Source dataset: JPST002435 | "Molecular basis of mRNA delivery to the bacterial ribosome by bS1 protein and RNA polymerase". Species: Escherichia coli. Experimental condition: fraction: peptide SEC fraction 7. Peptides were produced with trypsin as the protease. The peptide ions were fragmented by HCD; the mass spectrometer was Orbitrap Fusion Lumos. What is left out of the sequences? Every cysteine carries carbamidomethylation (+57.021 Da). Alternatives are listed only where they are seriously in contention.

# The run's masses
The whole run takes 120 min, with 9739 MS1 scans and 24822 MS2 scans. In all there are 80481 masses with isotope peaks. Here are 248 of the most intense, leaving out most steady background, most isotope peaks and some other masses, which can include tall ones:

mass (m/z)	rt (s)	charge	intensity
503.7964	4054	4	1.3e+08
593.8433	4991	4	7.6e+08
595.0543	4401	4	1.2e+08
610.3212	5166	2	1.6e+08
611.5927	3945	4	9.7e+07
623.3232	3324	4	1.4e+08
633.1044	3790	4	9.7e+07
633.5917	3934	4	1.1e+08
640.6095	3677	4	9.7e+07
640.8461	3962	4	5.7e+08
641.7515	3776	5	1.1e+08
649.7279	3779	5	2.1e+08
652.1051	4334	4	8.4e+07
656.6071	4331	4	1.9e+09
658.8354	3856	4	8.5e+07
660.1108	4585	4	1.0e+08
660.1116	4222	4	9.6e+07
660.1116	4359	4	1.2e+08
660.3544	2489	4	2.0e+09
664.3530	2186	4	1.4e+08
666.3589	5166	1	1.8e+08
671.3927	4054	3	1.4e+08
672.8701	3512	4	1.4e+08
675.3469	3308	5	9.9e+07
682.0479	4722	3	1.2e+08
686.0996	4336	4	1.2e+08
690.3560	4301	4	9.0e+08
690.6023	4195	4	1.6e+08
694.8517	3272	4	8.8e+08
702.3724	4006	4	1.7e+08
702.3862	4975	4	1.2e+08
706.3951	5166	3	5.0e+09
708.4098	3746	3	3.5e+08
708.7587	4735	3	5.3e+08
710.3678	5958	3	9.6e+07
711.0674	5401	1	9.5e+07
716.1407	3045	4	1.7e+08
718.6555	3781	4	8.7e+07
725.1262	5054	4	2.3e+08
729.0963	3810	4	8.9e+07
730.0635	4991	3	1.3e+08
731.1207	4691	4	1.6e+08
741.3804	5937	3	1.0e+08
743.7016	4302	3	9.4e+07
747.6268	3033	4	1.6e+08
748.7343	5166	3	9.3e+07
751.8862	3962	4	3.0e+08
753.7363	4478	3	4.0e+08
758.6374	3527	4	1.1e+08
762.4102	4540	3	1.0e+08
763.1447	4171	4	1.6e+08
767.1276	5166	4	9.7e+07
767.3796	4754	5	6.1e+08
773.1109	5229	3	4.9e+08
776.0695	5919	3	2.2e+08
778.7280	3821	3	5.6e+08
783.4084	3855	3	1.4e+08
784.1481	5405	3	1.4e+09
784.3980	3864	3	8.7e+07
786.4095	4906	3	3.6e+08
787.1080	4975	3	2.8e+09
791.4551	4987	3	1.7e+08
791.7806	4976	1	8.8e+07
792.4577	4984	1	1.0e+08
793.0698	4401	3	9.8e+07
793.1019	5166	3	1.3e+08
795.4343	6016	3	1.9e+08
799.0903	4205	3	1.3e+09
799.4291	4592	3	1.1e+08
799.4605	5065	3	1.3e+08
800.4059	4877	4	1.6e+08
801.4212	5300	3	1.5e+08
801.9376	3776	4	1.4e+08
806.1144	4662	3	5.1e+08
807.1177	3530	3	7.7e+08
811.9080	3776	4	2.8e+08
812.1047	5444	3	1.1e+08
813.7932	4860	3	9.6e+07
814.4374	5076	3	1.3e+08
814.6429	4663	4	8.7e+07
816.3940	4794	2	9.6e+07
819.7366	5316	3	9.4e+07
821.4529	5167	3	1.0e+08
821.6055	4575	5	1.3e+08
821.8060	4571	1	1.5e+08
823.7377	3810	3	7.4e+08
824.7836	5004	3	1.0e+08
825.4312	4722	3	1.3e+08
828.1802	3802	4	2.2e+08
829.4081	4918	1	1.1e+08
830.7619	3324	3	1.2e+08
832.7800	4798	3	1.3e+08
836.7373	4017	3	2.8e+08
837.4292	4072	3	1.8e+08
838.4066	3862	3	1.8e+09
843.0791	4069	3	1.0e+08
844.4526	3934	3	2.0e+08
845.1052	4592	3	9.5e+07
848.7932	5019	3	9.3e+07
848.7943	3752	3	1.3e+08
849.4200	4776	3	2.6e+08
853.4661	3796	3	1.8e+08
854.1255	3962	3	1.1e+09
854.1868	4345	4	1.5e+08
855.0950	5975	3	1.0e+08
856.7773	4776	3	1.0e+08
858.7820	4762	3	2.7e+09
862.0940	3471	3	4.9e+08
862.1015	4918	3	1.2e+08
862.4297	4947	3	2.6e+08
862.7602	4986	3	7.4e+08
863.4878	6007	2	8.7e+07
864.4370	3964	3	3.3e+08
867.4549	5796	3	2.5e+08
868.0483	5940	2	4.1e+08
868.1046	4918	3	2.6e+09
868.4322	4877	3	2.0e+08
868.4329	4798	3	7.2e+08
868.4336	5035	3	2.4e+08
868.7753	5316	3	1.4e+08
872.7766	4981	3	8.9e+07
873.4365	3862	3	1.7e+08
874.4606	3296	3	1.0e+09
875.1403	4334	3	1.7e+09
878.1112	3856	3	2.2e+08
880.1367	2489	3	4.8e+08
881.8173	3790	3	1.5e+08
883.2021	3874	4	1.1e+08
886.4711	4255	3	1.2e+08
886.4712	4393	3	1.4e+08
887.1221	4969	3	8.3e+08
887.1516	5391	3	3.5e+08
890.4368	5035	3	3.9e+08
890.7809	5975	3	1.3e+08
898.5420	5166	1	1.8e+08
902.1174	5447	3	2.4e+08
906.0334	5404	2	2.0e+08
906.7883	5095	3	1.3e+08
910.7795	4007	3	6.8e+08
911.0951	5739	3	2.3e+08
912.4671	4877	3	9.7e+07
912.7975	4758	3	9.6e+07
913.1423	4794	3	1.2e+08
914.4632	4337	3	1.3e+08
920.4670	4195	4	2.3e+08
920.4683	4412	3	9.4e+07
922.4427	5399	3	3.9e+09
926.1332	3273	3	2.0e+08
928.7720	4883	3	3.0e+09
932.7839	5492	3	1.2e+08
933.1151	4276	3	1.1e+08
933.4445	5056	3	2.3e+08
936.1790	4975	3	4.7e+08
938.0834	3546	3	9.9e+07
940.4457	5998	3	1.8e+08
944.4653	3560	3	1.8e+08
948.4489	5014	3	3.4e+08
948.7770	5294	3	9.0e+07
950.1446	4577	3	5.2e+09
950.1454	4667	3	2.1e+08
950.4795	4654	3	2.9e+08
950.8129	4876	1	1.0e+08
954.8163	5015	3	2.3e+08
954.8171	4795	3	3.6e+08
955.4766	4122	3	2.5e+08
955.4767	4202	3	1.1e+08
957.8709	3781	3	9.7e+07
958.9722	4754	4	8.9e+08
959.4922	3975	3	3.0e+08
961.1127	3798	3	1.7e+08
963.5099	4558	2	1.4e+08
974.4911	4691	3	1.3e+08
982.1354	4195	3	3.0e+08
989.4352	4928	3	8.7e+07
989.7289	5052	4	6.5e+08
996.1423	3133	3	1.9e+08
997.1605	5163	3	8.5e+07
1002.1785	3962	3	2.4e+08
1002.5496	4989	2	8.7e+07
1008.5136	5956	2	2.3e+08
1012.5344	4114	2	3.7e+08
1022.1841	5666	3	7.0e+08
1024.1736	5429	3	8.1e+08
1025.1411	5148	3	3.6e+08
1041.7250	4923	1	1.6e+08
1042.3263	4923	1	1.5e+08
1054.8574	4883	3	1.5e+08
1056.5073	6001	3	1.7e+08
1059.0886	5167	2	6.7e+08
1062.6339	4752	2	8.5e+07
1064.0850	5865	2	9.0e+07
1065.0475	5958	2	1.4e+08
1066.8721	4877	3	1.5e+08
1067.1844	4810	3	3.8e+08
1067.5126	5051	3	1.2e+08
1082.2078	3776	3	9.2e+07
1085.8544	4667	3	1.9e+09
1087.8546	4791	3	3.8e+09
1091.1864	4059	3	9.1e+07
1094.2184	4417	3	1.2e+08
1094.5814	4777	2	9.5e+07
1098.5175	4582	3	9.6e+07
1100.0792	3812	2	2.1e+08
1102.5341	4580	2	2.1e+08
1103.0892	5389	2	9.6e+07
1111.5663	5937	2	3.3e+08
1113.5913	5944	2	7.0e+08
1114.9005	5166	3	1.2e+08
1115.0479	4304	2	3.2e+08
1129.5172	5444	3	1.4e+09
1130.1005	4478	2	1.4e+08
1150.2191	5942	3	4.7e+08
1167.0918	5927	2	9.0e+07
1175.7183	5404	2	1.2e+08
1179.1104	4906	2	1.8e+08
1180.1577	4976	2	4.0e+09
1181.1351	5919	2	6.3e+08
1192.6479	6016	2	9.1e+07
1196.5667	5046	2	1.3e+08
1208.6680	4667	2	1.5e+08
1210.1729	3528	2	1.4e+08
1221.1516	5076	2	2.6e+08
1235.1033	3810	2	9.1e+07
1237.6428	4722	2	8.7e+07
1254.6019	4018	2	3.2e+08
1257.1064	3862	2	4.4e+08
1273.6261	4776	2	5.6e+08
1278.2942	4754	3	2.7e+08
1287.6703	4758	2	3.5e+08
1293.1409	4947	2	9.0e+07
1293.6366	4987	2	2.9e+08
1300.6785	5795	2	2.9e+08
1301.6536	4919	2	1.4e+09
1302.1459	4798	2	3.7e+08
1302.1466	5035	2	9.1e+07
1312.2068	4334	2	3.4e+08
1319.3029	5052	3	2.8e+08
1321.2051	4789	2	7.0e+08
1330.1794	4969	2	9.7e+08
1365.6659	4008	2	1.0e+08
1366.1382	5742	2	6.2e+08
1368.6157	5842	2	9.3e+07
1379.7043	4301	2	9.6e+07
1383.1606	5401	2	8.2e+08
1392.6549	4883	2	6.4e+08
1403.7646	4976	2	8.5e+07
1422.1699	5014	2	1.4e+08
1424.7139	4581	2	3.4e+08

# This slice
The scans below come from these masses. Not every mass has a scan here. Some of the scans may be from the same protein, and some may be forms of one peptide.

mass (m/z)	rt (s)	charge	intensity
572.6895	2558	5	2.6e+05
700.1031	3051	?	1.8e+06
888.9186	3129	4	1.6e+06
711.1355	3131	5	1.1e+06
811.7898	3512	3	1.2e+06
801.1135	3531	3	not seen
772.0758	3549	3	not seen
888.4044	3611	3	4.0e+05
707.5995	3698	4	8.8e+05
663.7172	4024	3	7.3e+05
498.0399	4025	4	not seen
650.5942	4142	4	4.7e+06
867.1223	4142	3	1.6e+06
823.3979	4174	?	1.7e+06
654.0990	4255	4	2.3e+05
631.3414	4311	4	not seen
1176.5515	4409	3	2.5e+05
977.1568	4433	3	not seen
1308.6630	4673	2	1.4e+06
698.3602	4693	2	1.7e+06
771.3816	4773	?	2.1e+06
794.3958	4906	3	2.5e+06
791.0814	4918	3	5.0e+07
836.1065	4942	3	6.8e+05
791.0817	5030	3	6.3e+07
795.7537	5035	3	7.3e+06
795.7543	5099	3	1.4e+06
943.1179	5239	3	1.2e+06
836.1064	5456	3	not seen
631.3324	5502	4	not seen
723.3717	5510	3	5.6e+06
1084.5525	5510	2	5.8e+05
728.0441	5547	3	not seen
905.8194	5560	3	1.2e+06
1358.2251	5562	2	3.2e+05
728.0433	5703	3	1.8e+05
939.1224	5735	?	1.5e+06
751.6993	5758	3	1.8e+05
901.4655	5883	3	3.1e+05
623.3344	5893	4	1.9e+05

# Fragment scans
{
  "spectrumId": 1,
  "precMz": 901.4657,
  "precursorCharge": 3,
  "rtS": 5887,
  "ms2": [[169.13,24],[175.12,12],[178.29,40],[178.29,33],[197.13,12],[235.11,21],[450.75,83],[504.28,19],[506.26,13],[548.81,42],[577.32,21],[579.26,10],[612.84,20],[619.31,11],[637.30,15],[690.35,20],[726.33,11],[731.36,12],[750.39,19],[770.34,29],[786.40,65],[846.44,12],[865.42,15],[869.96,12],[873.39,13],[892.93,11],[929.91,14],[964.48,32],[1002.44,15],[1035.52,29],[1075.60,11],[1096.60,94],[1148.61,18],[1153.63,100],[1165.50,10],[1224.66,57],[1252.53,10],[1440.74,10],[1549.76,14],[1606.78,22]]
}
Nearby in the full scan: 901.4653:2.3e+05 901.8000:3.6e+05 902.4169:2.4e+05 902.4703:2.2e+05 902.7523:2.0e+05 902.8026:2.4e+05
Rank 1: YAVTAMLDVALNSEAGPVPLADISER
P(correct): 0.99
Source protein: HTH-type transcriptional regulator IscR (iscR, P0AGL0)
Matched peaks: 169.13 int(PV-CO), 175.12 y1, 197.13 int(PV), 235.11 b2, 450.75 y8^2, 504.28 y4, 506.26 b5, 548.81 y10^2, 577.32 y11^2, 612.84 y12^2, 619.31 y5, 637.30 b6, 690.35 y6, 750.39 b7, 786.40 y7-NH3, 865.42 b8, 869.96 y17^2, 964.48 b9, 1035.52 b10, 1096.60 y10, 1148.61 b11, 1153.63 y11, 1224.66 y12, 1440.74 y14, 1549.76 b15, 1606.78 b16
Apparently also in the isolation window: LENTAFAVFSLGDSSYEFFCQSGK, 3+, precursor 902.08. Ions: 579.26 y5, 726.33 y6, 846.44 b8, 873.39 y7, 1002.44 y8, 1165.50 y9, 1252.53 y10

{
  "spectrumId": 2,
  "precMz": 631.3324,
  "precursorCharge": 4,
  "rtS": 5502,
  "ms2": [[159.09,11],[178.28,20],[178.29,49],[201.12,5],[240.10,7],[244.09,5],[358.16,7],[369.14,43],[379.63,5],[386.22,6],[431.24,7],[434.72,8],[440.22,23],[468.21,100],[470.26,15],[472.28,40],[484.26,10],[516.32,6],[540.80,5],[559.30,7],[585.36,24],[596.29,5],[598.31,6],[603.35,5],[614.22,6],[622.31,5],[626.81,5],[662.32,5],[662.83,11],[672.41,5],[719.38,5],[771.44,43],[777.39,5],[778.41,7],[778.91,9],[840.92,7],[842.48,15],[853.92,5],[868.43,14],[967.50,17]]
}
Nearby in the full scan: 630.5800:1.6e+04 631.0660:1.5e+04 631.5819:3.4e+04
Rank 1: AIHTLW(+31.99)NVLDELDQAWLPVEK
P(correct): 0.80
Source protein: 2,3-bisphosphoglycerate-dependent phosphoglycerate mutase (gpmA, P62709), if the peptide is right
Matched peaks: 159.09 imm W, 244.09 int(DQ), 358.16 int(LDE), 386.22 y6^2, 434.72 b7^2, 472.28 y4, 484.26 b8^2, 540.80 b9^2, 585.36 y5, 598.31 b10^2, 662.83 b11^2, 719.38 b12^2, 771.44 y6, 778.41 y13^2, 778.91 y13^2 M+1, 840.92 b14^2, 842.48 y7, 868.43 b7, 967.50 b8

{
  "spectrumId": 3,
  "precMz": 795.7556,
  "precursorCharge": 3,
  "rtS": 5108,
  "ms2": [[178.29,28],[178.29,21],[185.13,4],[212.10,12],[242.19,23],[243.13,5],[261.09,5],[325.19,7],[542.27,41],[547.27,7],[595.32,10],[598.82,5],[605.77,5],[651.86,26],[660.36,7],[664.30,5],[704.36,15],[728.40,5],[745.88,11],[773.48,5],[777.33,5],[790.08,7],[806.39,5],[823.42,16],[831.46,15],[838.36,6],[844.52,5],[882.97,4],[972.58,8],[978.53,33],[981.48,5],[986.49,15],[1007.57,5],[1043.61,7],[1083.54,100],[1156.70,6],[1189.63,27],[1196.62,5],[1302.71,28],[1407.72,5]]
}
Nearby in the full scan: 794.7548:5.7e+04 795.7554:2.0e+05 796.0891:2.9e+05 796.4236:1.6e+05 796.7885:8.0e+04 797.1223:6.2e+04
Rank 1: none found

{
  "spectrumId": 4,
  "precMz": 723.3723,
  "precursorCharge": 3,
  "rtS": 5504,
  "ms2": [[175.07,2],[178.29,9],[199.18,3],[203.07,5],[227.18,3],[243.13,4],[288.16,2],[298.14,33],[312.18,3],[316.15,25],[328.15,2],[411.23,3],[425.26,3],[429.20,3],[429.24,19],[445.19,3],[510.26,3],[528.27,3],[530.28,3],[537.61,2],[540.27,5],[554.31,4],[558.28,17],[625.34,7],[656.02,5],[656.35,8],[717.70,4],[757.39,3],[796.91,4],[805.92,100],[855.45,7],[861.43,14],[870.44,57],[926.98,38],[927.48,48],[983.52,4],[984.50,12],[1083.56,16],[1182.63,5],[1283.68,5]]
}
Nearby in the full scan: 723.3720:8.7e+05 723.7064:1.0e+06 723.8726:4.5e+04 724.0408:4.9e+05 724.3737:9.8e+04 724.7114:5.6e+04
Rank 1: DSLLEPTETVVEMVAELHR
P(correct): 0.99
Source protein: Nucleoid-associated protein YejK (yejK, Q8XE68)
Matched peaks: 175.07 a2, 199.18 int(LL-CO), 203.07 b2, 227.18 int(LL), 243.13 int(LE), 288.16 a3, 298.14 b3-H2O, 312.18 y2, 316.15 b3, 328.15 int(EPT), 411.23 b4-H2O, 425.26 y3, 429.20 int(PTET), 429.24 b4, 528.27 int(PTETV), 530.28 a5, 540.27 b5-H2O, 554.31 y4, 558.28 b5, 625.34 y5, 656.02 y17^3, 656.35 y17^3 M+1, 717.70 precursor-NH3^3, 757.39 y13^2, 796.91 y14-H2O^2, 805.92 y14^2, 855.45 y7, 861.43 y15-H2O^2, 870.44 y15^2, 926.98 y16^2, 927.48 y16^2 M+1, 983.52 y17^2, 984.50 y8, 1083.56 y9, 1182.63 y10, 1283.68 y11

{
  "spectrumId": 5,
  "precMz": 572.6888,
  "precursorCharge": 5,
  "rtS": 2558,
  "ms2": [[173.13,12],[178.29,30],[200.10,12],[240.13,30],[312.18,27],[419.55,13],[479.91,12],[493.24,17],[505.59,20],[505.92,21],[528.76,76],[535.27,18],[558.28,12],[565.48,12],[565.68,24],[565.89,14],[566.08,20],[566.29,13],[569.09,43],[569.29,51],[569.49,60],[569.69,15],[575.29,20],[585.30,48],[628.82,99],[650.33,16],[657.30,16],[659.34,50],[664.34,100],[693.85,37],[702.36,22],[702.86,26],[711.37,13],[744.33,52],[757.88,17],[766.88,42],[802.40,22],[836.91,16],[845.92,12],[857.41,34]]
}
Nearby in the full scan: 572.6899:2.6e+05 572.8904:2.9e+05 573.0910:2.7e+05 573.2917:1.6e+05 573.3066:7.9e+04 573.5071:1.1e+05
Rank 1: EKPTFVYHFPASQASLAQISTEDHR
P(correct): 0.99
Source protein: Elongation factor P--(R)-beta-lysine ligase (epmA, P0A8N9)
Matched peaks: 200.10 int(QA), 240.13 b2-H2O, 312.18 y2, 419.55 y11^3, 493.24 y8^2, 528.76 y9^2, 535.27 b14^3, 566.29 b9-H2O^2, 569.09 precursor-H2O^5, 569.29 precursor-NH3^5, 569.49 precursor-NH3^5 M+1, 569.69 precursor-NH3^5 M+2, 575.29 b9^2, 585.30 y10^2, 628.82 y11^2, 650.33 b11-H2O^2, 657.30 y5, 659.34 b11^2, 664.34 y12^2, 693.85 b12-H2O^2, 702.86 b12^2, 744.33 y6, 757.88 b13-H2O^2, 766.88 b13^2, 802.40 b14^2, 836.91 b15-H2O^2, 845.92 b15^2, 857.41 y7

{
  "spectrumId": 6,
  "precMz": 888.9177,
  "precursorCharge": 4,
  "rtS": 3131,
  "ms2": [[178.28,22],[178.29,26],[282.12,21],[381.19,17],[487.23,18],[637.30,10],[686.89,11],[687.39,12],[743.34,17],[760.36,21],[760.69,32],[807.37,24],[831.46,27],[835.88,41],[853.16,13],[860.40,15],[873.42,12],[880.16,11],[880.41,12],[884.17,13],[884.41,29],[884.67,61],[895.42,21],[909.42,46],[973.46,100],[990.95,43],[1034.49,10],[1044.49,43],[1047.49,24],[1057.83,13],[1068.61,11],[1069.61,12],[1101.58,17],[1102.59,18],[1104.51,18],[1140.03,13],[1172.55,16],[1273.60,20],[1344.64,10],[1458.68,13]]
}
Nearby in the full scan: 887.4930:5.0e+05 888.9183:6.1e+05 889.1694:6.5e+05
Rank 1: GSHVADADRYDLGQGAGFYLNATQAPWNEHYK with an M+1 precursor
P(correct): 0.90
Source protein: S-formylglutathione hydrolase FrmB (frmB, P51025)
Matched peaks: 282.12 b3, 381.19 b4, 487.23 y7^2, 637.30 y10^2, 743.34 b14^2, 760.36 b22^3, 760.69 b22^3 M+1, 807.37 b16^2, 835.88 b17^2, 860.40 b25^3, 884.17 precursor-H2O^4, 884.41 precursor-NH3^4, 884.67 precursor-NH3^4 M+1, 909.42 b9, 973.46 y7, 990.95 b19^2, 1044.49 y8, 1047.49 b20^2, 1057.83 y28^3, 1104.51 b21^2, 1140.03 b22^2, 1172.55 y9, 1273.60 y10, 1344.64 y11, 1458.68 y12

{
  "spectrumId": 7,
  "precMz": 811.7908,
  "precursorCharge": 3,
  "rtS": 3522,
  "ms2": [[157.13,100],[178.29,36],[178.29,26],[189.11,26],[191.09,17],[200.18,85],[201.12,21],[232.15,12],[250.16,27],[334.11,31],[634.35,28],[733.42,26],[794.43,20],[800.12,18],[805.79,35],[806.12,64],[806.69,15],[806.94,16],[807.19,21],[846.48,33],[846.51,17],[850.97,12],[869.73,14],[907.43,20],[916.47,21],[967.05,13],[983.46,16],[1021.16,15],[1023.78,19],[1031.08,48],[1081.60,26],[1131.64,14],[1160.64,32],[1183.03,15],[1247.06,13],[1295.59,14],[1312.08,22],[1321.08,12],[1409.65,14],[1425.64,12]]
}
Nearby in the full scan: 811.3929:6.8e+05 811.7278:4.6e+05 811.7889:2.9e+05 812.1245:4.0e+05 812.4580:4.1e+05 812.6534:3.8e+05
Rank 1: not identified

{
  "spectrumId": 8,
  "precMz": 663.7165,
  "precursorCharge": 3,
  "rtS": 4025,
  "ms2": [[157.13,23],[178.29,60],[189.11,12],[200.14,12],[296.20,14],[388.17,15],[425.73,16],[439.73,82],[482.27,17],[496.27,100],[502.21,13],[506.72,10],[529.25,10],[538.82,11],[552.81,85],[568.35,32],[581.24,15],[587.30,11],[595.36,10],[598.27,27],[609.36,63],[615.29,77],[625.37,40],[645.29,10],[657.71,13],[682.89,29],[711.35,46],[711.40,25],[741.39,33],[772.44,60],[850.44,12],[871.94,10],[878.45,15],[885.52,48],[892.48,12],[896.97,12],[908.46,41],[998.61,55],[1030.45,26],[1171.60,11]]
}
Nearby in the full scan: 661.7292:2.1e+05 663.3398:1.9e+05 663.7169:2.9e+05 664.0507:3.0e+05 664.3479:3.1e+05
Rank 1: LRGDALDHLLIFGPPGLGK
P(correct): 0.90
Source protein: Holliday junction branch migration complex subunit RuvB (ruvB, P0A813)
Matched peaks: 439.73 b8^2, 496.27 b9^2, 552.81 b10^2, 568.35 y6, 609.36 b11^2, 625.37 y7, 657.71 precursor-H2O^3, 682.89 b12^2, 711.40 b13^2, 741.39 b7, 772.44 y8, 878.45 b8, 885.52 y9, 998.61 y10

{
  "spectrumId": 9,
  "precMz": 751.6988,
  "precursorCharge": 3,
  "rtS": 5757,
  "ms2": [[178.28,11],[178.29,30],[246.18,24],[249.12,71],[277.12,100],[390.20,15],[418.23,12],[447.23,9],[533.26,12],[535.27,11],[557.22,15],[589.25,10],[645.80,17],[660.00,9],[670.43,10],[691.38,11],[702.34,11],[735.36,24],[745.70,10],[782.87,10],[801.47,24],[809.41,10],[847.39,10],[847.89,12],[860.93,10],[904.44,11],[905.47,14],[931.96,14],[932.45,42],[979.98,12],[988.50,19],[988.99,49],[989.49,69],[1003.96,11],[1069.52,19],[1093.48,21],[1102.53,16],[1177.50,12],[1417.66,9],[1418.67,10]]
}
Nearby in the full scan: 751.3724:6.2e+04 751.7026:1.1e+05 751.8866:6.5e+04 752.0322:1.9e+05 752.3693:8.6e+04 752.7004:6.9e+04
Rank 1: no reliable match

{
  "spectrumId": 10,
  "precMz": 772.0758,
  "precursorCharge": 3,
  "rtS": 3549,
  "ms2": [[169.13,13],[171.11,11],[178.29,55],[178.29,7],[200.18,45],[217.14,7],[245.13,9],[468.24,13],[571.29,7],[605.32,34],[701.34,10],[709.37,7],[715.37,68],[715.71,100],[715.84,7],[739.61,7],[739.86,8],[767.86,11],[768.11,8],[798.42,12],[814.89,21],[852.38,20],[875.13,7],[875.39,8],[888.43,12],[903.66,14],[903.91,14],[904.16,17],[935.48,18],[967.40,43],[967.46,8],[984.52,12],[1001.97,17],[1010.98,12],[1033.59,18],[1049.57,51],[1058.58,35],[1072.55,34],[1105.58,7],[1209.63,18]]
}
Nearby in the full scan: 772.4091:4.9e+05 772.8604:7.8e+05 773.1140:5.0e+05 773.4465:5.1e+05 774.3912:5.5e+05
Rank 1: AVPVCGHLGLTPQSVNIFGGYK
P(correct): 0.90
Source protein: 3-methyl-2-oxobutanoate hydroxymethyltransferase (panB, P31057)
Matched peaks: 171.11 b2, 571.29 y5, 605.32 y11^2, 709.37 b14^2, 715.37 y20^3, 715.71 y20^3 M+1, 798.42 y7, 984.52 y9, 1072.55 y20^2, 1105.58 b11, 1209.63 y11

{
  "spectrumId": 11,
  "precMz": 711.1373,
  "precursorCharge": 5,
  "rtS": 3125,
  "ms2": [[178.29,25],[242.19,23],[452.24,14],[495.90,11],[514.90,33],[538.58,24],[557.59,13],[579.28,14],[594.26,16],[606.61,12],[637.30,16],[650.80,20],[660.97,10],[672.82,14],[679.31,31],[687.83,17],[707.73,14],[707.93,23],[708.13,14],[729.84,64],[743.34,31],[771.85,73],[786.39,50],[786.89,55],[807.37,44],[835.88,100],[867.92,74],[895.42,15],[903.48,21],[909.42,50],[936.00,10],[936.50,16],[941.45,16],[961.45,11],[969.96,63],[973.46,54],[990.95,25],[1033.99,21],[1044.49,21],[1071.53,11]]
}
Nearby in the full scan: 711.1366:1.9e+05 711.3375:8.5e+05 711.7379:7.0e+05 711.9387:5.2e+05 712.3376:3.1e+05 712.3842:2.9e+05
Rank 1: GSHVADADRYDLGQGAGFYLNATQAPWNEHYK
P(correct): 0.90
Source protein: S-formylglutathione hydrolase FrmB (frmB, P51025)
Matched peaks: 495.90 b14^3, 514.90 b15^3, 538.58 b16^3, 557.59 b17^3, 594.26 b11^2, 606.61 b18^3, 637.30 y10^2, 650.80 b12^2, 660.97 b19^3, 672.82 y11^2, 679.31 b13^2, 707.73 precursor-NH3^5, 707.93 precursor-NH3^5 M+1, 708.13 precursor-NH3^5 M+2, 729.84 y12^2, 743.34 b14^2, 771.85 b15^2, 786.39 y13^2, 786.89 y13^2 M+1, 807.37 b16^2, 835.88 b17^2, 867.92 y14^2, 909.42 b9, 941.45 y15^2, 961.45 y16-NH3^2, 969.96 y16^2, 973.46 y7, 990.95 b19^2, 1033.99 y18^2, 1044.49 y8

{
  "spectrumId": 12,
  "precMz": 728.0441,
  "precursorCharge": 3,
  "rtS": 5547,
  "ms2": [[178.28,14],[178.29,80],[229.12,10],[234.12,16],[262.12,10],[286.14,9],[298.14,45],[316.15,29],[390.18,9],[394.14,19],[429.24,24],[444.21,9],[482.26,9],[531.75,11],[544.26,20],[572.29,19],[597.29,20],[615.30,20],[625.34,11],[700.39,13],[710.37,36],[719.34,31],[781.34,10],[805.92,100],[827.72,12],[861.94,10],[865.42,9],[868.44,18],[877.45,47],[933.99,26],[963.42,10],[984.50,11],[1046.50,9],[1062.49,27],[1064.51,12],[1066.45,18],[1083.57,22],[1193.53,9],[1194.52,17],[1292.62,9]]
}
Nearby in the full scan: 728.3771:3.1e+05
Rank 1: DSLLE(+14.02)PTETVVEMVAELHR
P(correct): 0.40
Source protein: Nucleoid-associated protein YejK (yejK, Q8XE68), if the peptide is right
Matched peaks: 229.12 int(VE), 298.14 b3-H2O, 316.15 b3, 429.24 b4, 572.29 b5, 625.34 y5, 805.92 y14^2, 868.44 y15-H2O^2, 877.45 y15^2, 933.99 y16^2, 984.50 y8, 1083.57 y9

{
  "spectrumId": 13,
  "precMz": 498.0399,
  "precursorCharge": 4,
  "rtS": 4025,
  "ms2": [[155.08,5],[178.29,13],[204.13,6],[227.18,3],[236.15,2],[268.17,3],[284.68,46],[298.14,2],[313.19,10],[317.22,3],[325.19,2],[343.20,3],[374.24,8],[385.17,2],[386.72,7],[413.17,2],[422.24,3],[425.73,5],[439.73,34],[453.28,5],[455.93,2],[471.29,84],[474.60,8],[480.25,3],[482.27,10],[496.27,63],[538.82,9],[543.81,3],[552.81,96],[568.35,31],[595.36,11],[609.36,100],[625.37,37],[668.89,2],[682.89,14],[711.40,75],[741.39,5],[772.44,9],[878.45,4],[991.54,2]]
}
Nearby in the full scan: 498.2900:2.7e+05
Same neutral mass as scan 8, at another charge and at about the same time. Shared peaks include scan 8's b9^2, b10^2, b11^2, b12^2, b13^2, y6, y7 and y8.
Rank 1: LRGDALDHLLIFGPPGLGK
P(correct): 0.99
Source protein: Holliday junction branch migration complex subunit RuvB (ruvB, P0A813)
Matched peaks: 155.08 int(GP), 204.13 y2, 227.18 int(LL), 236.15 y5^2, 268.17 int(PGL), 284.68 y6^2, 313.19 y7^2, 317.22 y3, 325.19 int(PGLG), 374.24 y4, 386.72 y8^2, 422.24 int(PPGLG), 439.73 b8^2, 471.29 y5, 474.60 b13^3, 496.27 b9^2, 543.81 b10-H2O^2, 552.81 b10^2, 568.35 y6, 609.36 b11^2, 625.37 y7, 682.89 b12^2, 711.40 b13^2, 741.39 b7, 772.44 y8, 878.45 b8, 991.54 b9

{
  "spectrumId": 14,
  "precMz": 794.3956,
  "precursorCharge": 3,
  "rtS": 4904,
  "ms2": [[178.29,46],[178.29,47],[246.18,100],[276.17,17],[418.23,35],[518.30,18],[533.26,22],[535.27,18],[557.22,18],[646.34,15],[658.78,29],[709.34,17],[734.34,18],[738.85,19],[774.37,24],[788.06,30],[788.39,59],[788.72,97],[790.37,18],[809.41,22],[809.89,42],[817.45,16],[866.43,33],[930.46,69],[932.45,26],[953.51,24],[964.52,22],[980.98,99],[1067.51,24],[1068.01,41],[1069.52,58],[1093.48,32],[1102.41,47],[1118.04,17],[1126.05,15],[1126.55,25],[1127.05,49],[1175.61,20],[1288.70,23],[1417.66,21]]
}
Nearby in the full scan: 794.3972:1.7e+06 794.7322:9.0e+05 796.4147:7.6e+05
Rank 1: unassigned

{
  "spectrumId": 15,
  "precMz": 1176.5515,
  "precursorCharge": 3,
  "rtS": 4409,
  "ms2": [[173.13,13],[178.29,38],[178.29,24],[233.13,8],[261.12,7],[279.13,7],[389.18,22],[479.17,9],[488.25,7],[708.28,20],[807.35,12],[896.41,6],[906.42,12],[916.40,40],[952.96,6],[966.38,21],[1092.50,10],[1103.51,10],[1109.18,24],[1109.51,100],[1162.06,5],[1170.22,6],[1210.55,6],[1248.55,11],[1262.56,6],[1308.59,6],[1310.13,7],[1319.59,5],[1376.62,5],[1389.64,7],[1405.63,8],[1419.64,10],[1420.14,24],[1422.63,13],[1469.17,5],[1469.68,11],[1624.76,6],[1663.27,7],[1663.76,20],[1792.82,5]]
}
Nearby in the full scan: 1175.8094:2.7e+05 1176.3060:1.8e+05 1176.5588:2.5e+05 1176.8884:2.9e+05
Rank 1: no reliable match

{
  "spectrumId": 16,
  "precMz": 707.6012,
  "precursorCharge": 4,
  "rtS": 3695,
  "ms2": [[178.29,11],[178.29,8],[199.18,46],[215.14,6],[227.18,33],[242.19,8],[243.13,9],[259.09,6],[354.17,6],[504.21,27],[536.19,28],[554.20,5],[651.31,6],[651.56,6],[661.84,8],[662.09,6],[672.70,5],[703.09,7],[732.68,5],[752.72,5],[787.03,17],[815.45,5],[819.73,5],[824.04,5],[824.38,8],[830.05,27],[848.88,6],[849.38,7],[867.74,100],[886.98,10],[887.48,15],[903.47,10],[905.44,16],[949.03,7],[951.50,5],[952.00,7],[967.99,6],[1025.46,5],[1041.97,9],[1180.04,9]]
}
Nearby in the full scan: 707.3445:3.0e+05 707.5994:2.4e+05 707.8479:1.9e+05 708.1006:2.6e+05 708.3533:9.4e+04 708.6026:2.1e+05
Rank 1: LLLEYLEEKYEEHLYERDE(+14.02)GDK
P(correct): 0.10
Also possible: LLLEYLEEKYEEHLYE(+14.02)RDEGDK, probability 0.10; LLLEYLEEKYEEHLYER(+14.02)DEGDK, probability 0.05
Localization is not certain.
Source protein: Glutathione S-transferase class-mu 26 kDa isozyme (P08515, Schistosoma japonicum), if the peptide is right
Matched peaks (top candidate): 199.18 a2, 215.14 int(LE-CO), 227.18 b2, 243.13 int(LE), 259.09 int(EE), 703.09 precursor-H2O^4, 732.68 y17^3, 787.03 y18^3, 830.05 y19^3, 848.88 y13^2, 849.38 y13^2 M+1, 867.74 y20^3, 905.44 y21^3, 1025.46 y8, 1041.97 y16^2, 1180.04 y18^2

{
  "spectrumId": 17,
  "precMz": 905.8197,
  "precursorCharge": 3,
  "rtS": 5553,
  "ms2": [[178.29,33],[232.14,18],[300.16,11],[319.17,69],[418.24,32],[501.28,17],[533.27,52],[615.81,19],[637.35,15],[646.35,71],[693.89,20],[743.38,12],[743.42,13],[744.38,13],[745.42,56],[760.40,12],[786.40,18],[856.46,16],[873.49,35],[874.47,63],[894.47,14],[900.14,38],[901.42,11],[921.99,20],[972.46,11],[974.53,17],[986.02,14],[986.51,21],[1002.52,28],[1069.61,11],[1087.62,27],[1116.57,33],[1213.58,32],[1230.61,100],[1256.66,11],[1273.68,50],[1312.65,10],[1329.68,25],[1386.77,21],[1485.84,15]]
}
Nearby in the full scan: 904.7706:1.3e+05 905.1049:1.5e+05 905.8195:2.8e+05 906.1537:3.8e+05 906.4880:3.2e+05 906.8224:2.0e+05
Rank 1: LTGFLNNITLGELVNNQEVLDVSGR
P(correct): 0.99
Source protein: HTH-type transcriptional regulator IscR (iscR, P0AGL0)
Matched peaks: 232.14 y2, 300.16 int(LGE), 319.17 y3, 418.24 y4, 533.27 y5, 615.81 y11^2, 646.35 b6, 743.38 b7-NH3, 745.42 y7, 760.40 b7, 856.46 b8-NH3, 873.49 b8, 874.47 y8, 900.14 precursor-NH3^3, 921.99 y17^2, 974.53 b9, 1002.52 y9, 1069.61 b10-H2O, 1087.62 b10, 1116.57 y10, 1213.58 y11-NH3, 1230.61 y11, 1256.66 b12-NH3, 1273.68 b12, 1312.65 y12-NH3, 1329.68 y12, 1386.77 b13, 1485.84 b14

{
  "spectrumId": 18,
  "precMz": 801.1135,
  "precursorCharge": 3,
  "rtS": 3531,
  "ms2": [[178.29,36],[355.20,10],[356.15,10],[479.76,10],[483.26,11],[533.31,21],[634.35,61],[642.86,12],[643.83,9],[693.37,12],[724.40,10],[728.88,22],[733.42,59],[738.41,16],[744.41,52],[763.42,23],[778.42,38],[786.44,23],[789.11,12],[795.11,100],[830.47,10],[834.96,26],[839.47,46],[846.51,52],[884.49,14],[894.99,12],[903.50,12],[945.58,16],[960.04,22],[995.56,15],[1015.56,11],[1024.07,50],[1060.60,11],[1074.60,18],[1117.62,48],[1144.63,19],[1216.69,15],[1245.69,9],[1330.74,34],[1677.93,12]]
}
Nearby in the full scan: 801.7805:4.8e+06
Rank 1: IGT(-18.01)TGAIQPHINVGDVLVTTASVR
P(correct): 0.80
Also possible: IGTT(-18.01)GAIQPHINVGDVLVTTASVR, probability 0.05
Localization is not certain.
Source protein: Uridine phosphorylase (udp, P12758)
Matched peaks (top candidate): 355.20 b4, 479.76 b10^2, 483.26 b6, 533.31 y5, 634.35 y6, 642.86 b13^2, 724.40 b8, 728.88 b15^2, 733.42 y7, 744.41 y22^3, 763.42 y23^3, 778.42 b16^2, 795.11 precursor-H2O^3, 830.47 y16-H2O^2, 834.96 b17^2, 839.47 y16^2, 846.51 y8, 884.49 b18^2, 894.99 y17-NH3^2, 903.50 y17^2, 945.58 y9, 960.04 y18^2, 995.56 y19^2, 1015.56 y20-NH3^2, 1024.07 y20^2, 1060.60 y10, 1074.60 y21^2, 1117.62 y11, 1144.63 y23^2, 1216.69 y12, 1330.74 y13, 1677.93 y16

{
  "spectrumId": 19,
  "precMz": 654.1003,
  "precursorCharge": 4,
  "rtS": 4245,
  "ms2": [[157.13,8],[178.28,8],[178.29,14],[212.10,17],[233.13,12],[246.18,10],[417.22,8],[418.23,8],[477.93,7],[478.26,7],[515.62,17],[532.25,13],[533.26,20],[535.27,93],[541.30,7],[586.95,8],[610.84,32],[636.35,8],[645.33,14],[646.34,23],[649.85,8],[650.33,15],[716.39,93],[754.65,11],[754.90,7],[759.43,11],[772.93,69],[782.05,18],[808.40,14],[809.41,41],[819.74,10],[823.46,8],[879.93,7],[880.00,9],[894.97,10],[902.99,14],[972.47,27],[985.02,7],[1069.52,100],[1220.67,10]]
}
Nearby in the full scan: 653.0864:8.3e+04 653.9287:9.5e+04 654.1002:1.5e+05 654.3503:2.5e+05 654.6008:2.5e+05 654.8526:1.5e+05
Rank 1: NKKFE(+14.02)LGLEFPNLPYYIDGDVK
P(correct): 0.15
Also possible: NKKFELGLE(+14.02)FPNLPYYIDGDVK, probability 0.15
Localization is not certain.
Source protein: Glutathione S-transferase class-mu 26 kDa isozyme (P08515, Schistosoma japonicum), if the peptide is right
Matched peaks (top candidate): 212.10 int(PN), 246.18 y2, 418.23 y4, 477.93 b12^3, 478.26 b12^3 M+1, 515.62 b13^3, 533.26 y5, 535.27 y9^2, 610.84 b10^2, 646.34 y6, 649.85 precursor-NH3^4, 716.39 b12^2, 772.93 b13^2, 809.41 y7, 902.99 b15^2, 972.47 y8, 1069.52 y9, 1220.67 b10

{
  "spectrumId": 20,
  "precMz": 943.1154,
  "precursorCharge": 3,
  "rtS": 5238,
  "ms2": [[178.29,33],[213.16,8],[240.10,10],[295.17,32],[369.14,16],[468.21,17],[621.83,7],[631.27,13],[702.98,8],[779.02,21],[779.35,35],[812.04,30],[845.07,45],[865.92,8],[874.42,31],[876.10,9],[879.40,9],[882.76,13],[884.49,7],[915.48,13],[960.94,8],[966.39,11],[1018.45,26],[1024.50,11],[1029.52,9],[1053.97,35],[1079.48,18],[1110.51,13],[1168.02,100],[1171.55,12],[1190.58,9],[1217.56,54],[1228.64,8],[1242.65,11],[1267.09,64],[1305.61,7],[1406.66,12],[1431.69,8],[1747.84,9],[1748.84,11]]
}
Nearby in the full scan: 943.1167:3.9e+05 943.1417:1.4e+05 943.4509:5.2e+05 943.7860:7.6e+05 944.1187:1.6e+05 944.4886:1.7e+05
Rank 1: TYLNGDHVTHPDFM(+15.99)LYDALDVVLY
P(correct): 0.85
Source protein: Glutathione S-transferase class-mu 26 kDa isozyme (P08515, Schistosoma japonicum)
Matched peaks: 213.16 int(VL), 295.17 y2, 879.40 b15^2, 960.94 b16^2, 1018.45 b17^2, 1053.97 b18^2, 1110.51 b19^2, 1168.02 b20^2, 1217.56 b21^2, 1267.09 b22^2

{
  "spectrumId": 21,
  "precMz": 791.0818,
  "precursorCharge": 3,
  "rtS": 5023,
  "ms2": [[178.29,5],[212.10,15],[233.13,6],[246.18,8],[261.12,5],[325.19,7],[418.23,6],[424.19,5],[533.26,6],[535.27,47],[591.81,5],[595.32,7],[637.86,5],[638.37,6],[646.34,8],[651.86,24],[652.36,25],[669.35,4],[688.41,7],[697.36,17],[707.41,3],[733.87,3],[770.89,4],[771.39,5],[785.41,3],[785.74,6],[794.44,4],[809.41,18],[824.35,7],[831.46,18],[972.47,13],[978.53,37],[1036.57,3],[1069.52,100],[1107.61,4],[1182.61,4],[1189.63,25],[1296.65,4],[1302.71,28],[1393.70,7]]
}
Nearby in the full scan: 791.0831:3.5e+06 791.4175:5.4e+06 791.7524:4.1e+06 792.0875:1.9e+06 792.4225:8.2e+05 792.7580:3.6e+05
Rank 1: KFELGLE(+14.02)FPNLPYYIDGDVK
P(correct): 0.85
Source protein: Glutathione S-transferase class-mu 26 kDa isozyme (P08515, Schistosoma japonicum)
Matched peaks: 212.10 int(PN), 233.13 int(PY-CO), 246.18 y2, 261.12 int(PY), 325.19 int(PNL), 418.23 y4, 424.19 int(PYY), 533.26 y5, 535.27 y9^2, 591.81 y10^2, 595.32 b10^2, 646.34 y6, 651.86 b11^2, 652.36 b11^2 M+1, 688.41 b6, 697.36 y12^2, 770.89 y13^2, 771.39 y13^2 M+1, 809.41 y7, 831.46 b7, 972.47 y8, 978.53 b8, 1069.52 y9, 1182.61 y10, 1189.63 b10, 1296.65 y11, 1302.71 b11, 1393.70 y12

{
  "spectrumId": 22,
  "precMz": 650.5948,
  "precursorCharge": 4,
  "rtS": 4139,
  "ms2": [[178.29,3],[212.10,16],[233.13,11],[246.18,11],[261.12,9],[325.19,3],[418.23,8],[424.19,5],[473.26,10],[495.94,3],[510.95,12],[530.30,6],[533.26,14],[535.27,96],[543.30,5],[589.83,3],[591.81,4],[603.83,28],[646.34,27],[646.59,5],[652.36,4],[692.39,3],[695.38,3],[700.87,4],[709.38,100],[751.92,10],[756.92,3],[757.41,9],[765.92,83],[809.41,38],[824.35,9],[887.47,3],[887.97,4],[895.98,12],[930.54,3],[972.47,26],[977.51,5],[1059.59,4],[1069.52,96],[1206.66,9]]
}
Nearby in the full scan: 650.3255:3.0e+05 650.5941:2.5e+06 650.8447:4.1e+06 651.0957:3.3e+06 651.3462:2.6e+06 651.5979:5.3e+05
Compared with scan 21, this peptide measures about 228.13 Da heavier. Shared peaks include that scan's y4, y5, y6, y7, y8, y9, y9^2 and y10^2. Moved by the same mass, divided by the ion's charge: that scan's b7 to 1059.59 (b9 here), b8 to 1206.66 (b10 here), b10^2 to 709.38 (b12^2 here), b11^2 to 765.92 (b13^2 here).
Rank 1: NKKFELGLEFPNLPYYIDGDVK
P(correct): 0.99
Source protein: Glutathione S-transferase class-mu 26 kDa isozyme (P08515, Schistosoma japonicum)
Matched peaks: 212.10 int(PN), 233.13 int(PY-CO), 246.18 y2, 261.12 int(PY), 325.19 int(PNL), 418.23 y4, 424.19 int(PYY), 473.26 b12^3, 510.95 b13^3, 530.30 b9^2, 533.26 y5, 535.27 y9^2, 543.30 b14^3, 591.81 y10^2, 603.83 b10^2, 646.34 y6, 652.36 b11^2, 700.87 b12-NH3^2, 709.38 b12^2, 756.92 b13-H2O^2, 757.41 b13-NH3^2, 765.92 b13^2, 809.41 y7, 887.47 b15-NH3^2, 887.97 b15-NH3^2 M+1, 895.98 b15^2, 930.54 b8, 972.47 y8, 977.51 b16^2, 1059.59 b9, 1069.52 y9, 1206.66 b10

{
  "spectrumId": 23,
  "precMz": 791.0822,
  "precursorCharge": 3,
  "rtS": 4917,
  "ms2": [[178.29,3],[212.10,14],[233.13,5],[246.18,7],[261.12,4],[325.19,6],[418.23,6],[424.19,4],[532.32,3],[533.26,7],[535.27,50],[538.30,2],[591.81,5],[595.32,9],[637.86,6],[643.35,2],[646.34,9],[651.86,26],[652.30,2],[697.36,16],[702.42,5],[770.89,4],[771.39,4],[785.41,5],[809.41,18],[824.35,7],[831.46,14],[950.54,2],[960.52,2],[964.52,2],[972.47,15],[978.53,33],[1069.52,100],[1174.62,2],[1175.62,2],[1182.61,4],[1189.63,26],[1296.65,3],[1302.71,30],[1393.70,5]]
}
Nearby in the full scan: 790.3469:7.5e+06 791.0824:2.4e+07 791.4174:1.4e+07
Same precursor as scan 21, but 2 min earlier. A modification may sit on another residue here, which would move the fragments between the two sites. The peaks in common include scan 21's y9, y9^2, y10, y10^2, y11, y12, y12^2 and y13^2.
Rank 1: KFE(+14.02)LGLEFPNLPYYIDGDVK
P(correct): 0.75
Also possible: K(+14.02)FELGLEFPNLPYYIDGDVK, probability 0.10
Localization is not certain.
Source protein: Glutathione S-transferase class-mu 26 kDa isozyme (P08515, Schistosoma japonicum)
Matched peaks (top candidate): 212.10 int(PN), 233.13 int(PY-CO), 246.18 y2, 261.12 int(PY), 325.19 int(PNL), 418.23 y4, 424.19 int(PYY), 532.32 b4, 533.26 y5, 535.27 y9^2, 538.30 b9^2, 591.81 y10^2, 595.32 b10^2, 643.35 b11-NH3^2, 646.34 y6, 651.86 b11^2, 652.30 int(PYYID), 697.36 y12^2, 702.42 b6, 770.89 y13^2, 771.39 y13^2 M+1, 785.41 precursor-NH3^3, 809.41 y7, 831.46 b7, 950.54 a8, 960.52 b8-H2O, 972.47 y8, 978.53 b8, 1069.52 y9, 1182.61 y10, 1189.63 b10, 1296.65 y11, 1302.71 b11, 1393.70 y12

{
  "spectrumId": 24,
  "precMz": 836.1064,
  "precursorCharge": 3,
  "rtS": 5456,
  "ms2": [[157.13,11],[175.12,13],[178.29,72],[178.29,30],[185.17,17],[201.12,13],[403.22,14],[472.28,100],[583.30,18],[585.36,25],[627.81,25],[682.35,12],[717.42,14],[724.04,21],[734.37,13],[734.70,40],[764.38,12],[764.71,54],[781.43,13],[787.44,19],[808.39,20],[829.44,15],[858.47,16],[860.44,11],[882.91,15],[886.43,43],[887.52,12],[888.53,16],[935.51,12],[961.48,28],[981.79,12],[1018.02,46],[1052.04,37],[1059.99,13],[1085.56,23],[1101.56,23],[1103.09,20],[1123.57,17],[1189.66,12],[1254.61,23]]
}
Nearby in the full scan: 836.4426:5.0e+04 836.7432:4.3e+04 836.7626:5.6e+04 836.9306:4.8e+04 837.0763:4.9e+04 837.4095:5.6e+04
Rank 1: AIHTLWNVLDELDQAW(+15.99)LPVEK
P(correct): 0.40
Source protein: 2,3-bisphosphoglycerate-dependent phosphoglycerate mutase (gpmA, P62709), if the peptide is right
Matched peaks: 157.13 a2, 472.28 y4, 585.36 y5, 787.44 y6, 858.47 y7, 860.44 b15^2, 935.51 b8, 961.48 b16^2, 1018.02 b17^2, 1101.56 y9

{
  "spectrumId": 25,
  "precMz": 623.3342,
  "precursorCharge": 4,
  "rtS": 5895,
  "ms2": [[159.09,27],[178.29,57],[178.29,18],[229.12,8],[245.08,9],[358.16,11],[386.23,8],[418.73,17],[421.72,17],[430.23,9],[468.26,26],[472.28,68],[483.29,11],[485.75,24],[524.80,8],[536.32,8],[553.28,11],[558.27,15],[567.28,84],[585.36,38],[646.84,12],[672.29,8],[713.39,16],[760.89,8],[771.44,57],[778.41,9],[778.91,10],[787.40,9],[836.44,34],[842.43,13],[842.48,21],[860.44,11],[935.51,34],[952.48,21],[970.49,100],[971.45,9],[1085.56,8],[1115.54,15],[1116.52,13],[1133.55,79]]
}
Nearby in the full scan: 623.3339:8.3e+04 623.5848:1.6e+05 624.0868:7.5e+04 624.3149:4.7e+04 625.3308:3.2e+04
Rank 1: AIHTLWNVLDELDQAWLPVEK
P(correct): 0.99
Source protein: 2,3-bisphosphoglycerate-dependent phosphoglycerate mutase (gpmA, P62709)
Matched peaks: 159.09 imm W, 229.12 int(LD), 245.08 int(DE), 358.16 int(LDE), 386.23 y6^2, 418.73 b7^2, 468.26 b8^2, 472.28 y4, 524.80 b9^2, 536.32 b5, 585.36 y5, 646.84 b11^2, 760.89 b13^2, 771.44 y6, 778.41 y13^2, 778.91 y13^2 M+1, 836.44 b7, 842.48 y7, 860.44 b15^2, 935.51 b8, 1085.56 y9

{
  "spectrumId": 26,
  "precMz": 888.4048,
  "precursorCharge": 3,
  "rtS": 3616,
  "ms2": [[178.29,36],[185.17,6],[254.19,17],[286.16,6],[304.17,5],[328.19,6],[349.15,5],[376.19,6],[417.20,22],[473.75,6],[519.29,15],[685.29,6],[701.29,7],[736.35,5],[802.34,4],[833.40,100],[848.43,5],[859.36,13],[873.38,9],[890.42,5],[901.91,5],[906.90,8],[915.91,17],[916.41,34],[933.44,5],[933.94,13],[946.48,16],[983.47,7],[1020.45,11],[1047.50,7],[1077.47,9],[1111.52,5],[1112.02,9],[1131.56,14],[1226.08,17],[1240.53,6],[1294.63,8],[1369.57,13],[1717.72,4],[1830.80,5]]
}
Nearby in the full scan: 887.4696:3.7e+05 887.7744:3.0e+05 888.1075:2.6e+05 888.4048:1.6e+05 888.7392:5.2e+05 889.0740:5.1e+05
Rank 1: YHDADVTAFGYEYGQLPGCPAGFK
P(correct): 0.99
Source protein: 5'-methylthioadenosine/S-adenosylhomocysteine nucleosidase (mtnN, P0AF14)
Matched peaks: 349.15 int(YGQ), 417.20 y8^2, 473.75 y9^2, 519.29 y5, 685.29 b12^2, 701.29 b6, 736.35 y7, 802.34 b7, 833.40 y8, 859.36 b15^2, 873.38 b8, 906.90 b16-H2O^2, 915.91 b16^2, 916.41 b16^2 M+1, 946.48 y9, 1020.45 b9, 1077.47 b10, 1131.56 y11, 1240.53 b11, 1294.63 y12, 1369.57 b12, 1717.72 b15, 1830.80 b16

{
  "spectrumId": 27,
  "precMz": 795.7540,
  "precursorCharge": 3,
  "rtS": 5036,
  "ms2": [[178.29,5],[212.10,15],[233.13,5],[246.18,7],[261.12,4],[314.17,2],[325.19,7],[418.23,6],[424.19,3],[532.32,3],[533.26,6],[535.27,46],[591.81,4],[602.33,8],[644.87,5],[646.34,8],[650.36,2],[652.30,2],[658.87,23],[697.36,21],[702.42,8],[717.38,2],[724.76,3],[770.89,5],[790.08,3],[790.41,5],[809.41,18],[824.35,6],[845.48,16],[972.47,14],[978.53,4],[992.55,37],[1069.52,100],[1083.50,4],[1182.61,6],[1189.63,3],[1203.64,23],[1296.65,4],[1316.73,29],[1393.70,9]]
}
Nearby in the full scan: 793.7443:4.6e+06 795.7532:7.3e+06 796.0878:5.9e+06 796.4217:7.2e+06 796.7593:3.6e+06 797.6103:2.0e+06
Against scan 21, this peptide measures about 14.02 Da heavier. Shared peaks include that scan's y9, y9^2, y10, y10^2, y11, y12, y12^2 and y13^2. Moved by the same mass, divided by the ion's charge: that scan's b6 to 702.42, b7 to 845.48, b8 to 992.55, b10 to 1203.64, b10^2 to 602.33.
Rank 1: KFE(+14.02)LGLE(+14.02)FPNLPYYIDGDVK
P(correct): 0.80
Also possible: K(+14.02)FELGLE(+14.02)FPNLPYYIDGDVK, probability 0.10
Localization is not certain.
Source protein: Glutathione S-transferase class-mu 26 kDa isozyme (P08515, Schistosoma japonicum)
Matched peaks (top candidate): 212.10 int(PN), 233.13 int(PY-CO), 246.18 y2, 261.12 int(PY), 314.17 int(E(+14.02)LG), 325.19 int(PNL), 418.23 y4, 424.19 int(PYY), 532.32 b4, 533.26 y5, 535.27 y9^2, 591.81 y10^2, 602.33 b10^2, 646.34 y6, 650.36 b11-NH3^2, 652.30 int(PYYID), 658.87 b11^2, 697.36 y12^2, 702.42 b6, 770.89 y13^2, 790.08 precursor-NH3^3, 790.41 precursor-NH3^3 M+1, 809.41 y7, 845.48 b7, 972.47 y8, 992.55 b8, 1069.52 y9, 1182.61 y10, 1203.64 b10, 1296.65 y11, 1316.73 b11, 1393.70 y12

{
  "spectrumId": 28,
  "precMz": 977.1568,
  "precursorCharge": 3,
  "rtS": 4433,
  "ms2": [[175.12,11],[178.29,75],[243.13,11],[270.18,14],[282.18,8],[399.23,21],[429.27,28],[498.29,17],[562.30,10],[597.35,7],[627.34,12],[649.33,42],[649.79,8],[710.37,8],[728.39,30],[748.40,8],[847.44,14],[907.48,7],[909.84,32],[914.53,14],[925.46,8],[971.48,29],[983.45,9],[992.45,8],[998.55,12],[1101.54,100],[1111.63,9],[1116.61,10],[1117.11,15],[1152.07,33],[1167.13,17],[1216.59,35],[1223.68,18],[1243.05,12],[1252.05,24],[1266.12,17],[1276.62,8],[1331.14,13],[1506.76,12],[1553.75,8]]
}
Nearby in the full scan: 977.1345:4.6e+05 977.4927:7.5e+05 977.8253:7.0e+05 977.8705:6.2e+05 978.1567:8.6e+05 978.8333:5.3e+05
Rank 1: GVLEVETPCMSQATVTDIHLVPFETR
P(correct): 0.90
Source protein: Elongation factor P--(R)-beta-lysine ligase (epmA, P0A8N9)
Matched peaks: 175.12 y1, 243.13 int(LE), 270.18 b3, 399.23 b4, 498.29 b5, 627.34 b6, 649.33 y5, 710.37 b7-H2O, 728.39 b7, 748.40 y6, 907.48 y16^2, 971.48 precursor-NH3^3, 998.55 y8, 1101.54 y19^2, 1111.63 y9, 1152.07 y20^2, 1216.59 y21^2, 1266.12 y22^2

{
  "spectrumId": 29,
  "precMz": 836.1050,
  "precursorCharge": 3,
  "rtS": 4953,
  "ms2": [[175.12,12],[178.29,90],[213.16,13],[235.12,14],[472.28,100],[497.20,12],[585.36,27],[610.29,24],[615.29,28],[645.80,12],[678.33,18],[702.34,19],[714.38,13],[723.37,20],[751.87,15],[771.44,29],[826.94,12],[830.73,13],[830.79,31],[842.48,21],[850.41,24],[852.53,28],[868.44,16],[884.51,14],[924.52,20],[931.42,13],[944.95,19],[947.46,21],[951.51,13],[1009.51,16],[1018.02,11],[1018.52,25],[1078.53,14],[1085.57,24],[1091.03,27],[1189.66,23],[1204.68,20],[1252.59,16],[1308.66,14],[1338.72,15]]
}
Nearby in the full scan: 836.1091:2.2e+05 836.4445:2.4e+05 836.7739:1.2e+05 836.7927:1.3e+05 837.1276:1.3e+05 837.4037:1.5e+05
Rank 1: AIHTLW(+15.99)NVLDELDQAWLPVEK
P(correct): 0.30
Also possible: AIH(+15.99)TLWNVLDELDQAWLPVEK, probability 0.05
Localization is not certain.
Source protein: 2,3-bisphosphoglycerate-dependent phosphoglycerate mutase (gpmA, P62709), if the peptide is right
Matched peaks (top candidate): 472.28 y4, 585.36 y5, 771.44 y6, 842.48 y7, 868.44 b15^2, 951.51 b8, 1009.51 b17-NH3^2, 1018.02 b17^2, 1018.52 b17^2 M+1, 1085.57 y9, 1308.66 b11

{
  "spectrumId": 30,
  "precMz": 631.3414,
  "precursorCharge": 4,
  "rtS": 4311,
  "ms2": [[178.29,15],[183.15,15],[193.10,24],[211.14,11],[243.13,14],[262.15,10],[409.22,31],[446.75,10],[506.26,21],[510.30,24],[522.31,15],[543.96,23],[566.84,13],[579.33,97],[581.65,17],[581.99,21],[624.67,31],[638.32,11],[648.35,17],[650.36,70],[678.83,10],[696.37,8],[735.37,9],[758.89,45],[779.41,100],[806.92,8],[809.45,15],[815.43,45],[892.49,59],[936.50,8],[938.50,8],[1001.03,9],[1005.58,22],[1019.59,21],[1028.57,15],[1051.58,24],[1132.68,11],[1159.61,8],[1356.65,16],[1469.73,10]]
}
Rank 1: PLADISERQGISLSYLEQLFSR
P(correct): 0.90
Source protein: HTH-type transcriptional regulator IscR (iscR, P0AGL0)
Matched peaks: 183.15 a2, 211.14 b2, 262.15 y2, 409.22 y3, 446.75 y7^2, 522.31 y4, 650.36 y5, 779.41 y6, 806.92 b15-H2O^2, 892.49 y7, 1001.03 b18^2

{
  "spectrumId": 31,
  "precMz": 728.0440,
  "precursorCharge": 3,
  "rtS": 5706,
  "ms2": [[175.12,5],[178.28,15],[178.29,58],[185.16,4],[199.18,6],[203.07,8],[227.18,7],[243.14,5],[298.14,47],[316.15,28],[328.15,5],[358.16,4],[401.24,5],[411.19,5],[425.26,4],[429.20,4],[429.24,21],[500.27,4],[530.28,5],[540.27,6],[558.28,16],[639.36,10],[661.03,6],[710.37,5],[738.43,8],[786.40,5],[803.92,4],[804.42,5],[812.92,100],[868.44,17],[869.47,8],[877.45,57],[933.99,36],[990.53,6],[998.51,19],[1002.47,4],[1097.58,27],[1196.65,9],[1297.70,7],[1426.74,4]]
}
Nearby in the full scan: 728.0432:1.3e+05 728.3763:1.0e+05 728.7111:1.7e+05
Against scan 4, the neutral mass is about 14.02 Da heavier. The peaks in common include that scan's b2, b3, b4, b5 and y3. Moved by the same mass: that scan's y5 to 639.36, y7 to 869.47, y8 to 998.51, y9 to 1097.58, y10 to 1196.65.
Rank 1: DSLLEPTETVVEMVAE(+14.02)LHR
P(correct): 0.85
Source protein: Nucleoid-associated protein YejK (yejK, Q8XE68)
Matched peaks: 175.12 y1, 199.18 int(LL-CO), 203.07 b2, 227.18 int(LL), 243.14 int(LE), 298.14 b3-H2O, 316.15 b3, 328.15 int(EPT), 401.24 a4, 425.26 y3, 429.20 int(PTET), 429.24 b4, 530.28 a5, 540.27 b5-H2O, 558.28 b5, 639.36 y5, 738.43 y6, 803.92 y14-H2O^2, 804.42 y14-H2O^2 M+1, 812.92 y14^2, 868.44 y15-H2O^2, 869.47 y7, 877.45 y15^2, 933.99 y16^2, 990.53 y17^2, 998.51 y8, 1097.58 y9, 1196.65 y10, 1297.70 y11, 1426.74 y12

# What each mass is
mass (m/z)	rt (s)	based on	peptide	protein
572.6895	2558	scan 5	EKPTFVYHFPASQASLAQISTEDHR	epmA
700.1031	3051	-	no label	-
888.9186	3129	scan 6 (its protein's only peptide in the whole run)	GSHVADADRYDLGQGAGFYLNATQAPWNEHYK with an M+1 precursor	frmB (rests on one peptide)
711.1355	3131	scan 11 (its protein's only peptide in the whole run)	GSHVADADRYDLGQGAGFYLNATQAPWNEHYK	frmB (rests on one peptide)
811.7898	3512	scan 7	no label	-
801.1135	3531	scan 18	IGT(-18.01)TGAIQPHINVGDVLVTTASVR (site uncertain)	udp
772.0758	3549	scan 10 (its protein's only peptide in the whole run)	AVPVCGHLGLTPQSVNIFGGYK	panB (rests on one peptide)
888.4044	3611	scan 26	YHDADVTAFGYEYGQLPGCPAGFK	mtnN
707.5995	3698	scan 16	LLLEYLEEKYEEHLYERDE(+14.02)GDK (only a guess)	Glutathione S-transferase class-mu 26 kDa isozyme (P08515), if the peptide is right
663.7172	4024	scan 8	LRGDALDHLLIFGPPGLGK	ruvB
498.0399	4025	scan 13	LRGDALDHLLIFGPPGLGK	ruvB
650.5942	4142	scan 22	NKKFELGLEFPNLPYYIDGDVK	Glutathione S-transferase class-mu 26 kDa isozyme (P08515)
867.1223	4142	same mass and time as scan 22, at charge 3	NKKFELGLEFPNLPYYIDGDVK	Glutathione S-transferase class-mu 26 kDa isozyme (P08515)
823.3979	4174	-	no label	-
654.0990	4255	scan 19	NKKFE(+14.02)LGLEFPNLPYYIDGDVK (only a guess)	Glutathione S-transferase class-mu 26 kDa isozyme (P08515), if the peptide is right
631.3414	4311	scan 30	PLADISERQGISLSYLEQLFSR	iscR
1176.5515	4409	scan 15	no label	-
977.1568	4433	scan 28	GVLEVETPCMSQATVTDIHLVPFETR	epmA
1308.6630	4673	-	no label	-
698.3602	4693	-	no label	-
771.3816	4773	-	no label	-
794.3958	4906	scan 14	no label	-
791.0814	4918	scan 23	KFE(+14.02)LGLEFPNLPYYIDGDVK (site uncertain)	Glutathione S-transferase class-mu 26 kDa isozyme (P08515)
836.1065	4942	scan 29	AIHTLW(+15.99)NVLDELDQAWLPVEK (only a guess)	gpmA, if the peptide is right
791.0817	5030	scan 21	KFELGLE(+14.02)FPNLPYYIDGDVK	Glutathione S-transferase class-mu 26 kDa isozyme (P08515)
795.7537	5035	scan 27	KFE(+14.02)LGLE(+14.02)FPNLPYYIDGDVK (site uncertain)	Glutathione S-transferase class-mu 26 kDa isozyme (P08515)
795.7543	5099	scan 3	no label	-
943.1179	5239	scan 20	TYLNGDHVTHPDFM(+15.99)LYDALDVVLY	Glutathione S-transferase class-mu 26 kDa isozyme (P08515)
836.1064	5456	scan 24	AIHTLWNVLDELDQAW(+15.99)LPVEK (only a guess)	gpmA, if the peptide is right
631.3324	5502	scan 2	AIHTLW(+31.99)NVLDELDQAWLPVEK (uncertain)	gpmA, if the peptide is right
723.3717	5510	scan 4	DSLLEPTETVVEMVAELHR	yejK
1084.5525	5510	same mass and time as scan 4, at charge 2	DSLLEPTETVVEMVAELHR	yejK
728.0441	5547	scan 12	DSLLE(+14.02)PTETVVEMVAELHR (only a guess)	yejK, if the peptide is right
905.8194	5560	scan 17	LTGFLNNITLGELVNNQEVLDVSGR	iscR
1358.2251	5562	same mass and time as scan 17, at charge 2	LTGFLNNITLGELVNNQEVLDVSGR	iscR
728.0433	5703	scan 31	DSLLEPTETVVEMVAE(+14.02)LHR	yejK
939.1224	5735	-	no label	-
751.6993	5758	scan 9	no label	-
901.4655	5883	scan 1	YAVTAMLDVALNSEAGPVPLADISER	iscR
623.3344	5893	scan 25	AIHTLWNVLDELDQAWLPVEK	gpmA

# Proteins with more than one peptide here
- Scans 1, 17 and 30: 3 peptides of HTH-type transcriptional regulator IscR (iscR, P0AGL0). These scans cover residues 9-48 and 117-141 of its 162 residues.
- Scans 5 and 28: 2 peptides of Elongation factor P--(R)-beta-lysine ligase (epmA, P0A8N9). These scans cover residues 34-59 and 207-231 of its 325 residues.
- Scans 20, 21, 22, 23 and 27: 3 peptides of Glutathione S-transferase class-mu 26 kDa isozyme (P08515, Schistosoma japonicum). These scans cover residues 43-64 and 141-164 of its 218 residues. Scans 16 and 19 may belong here too.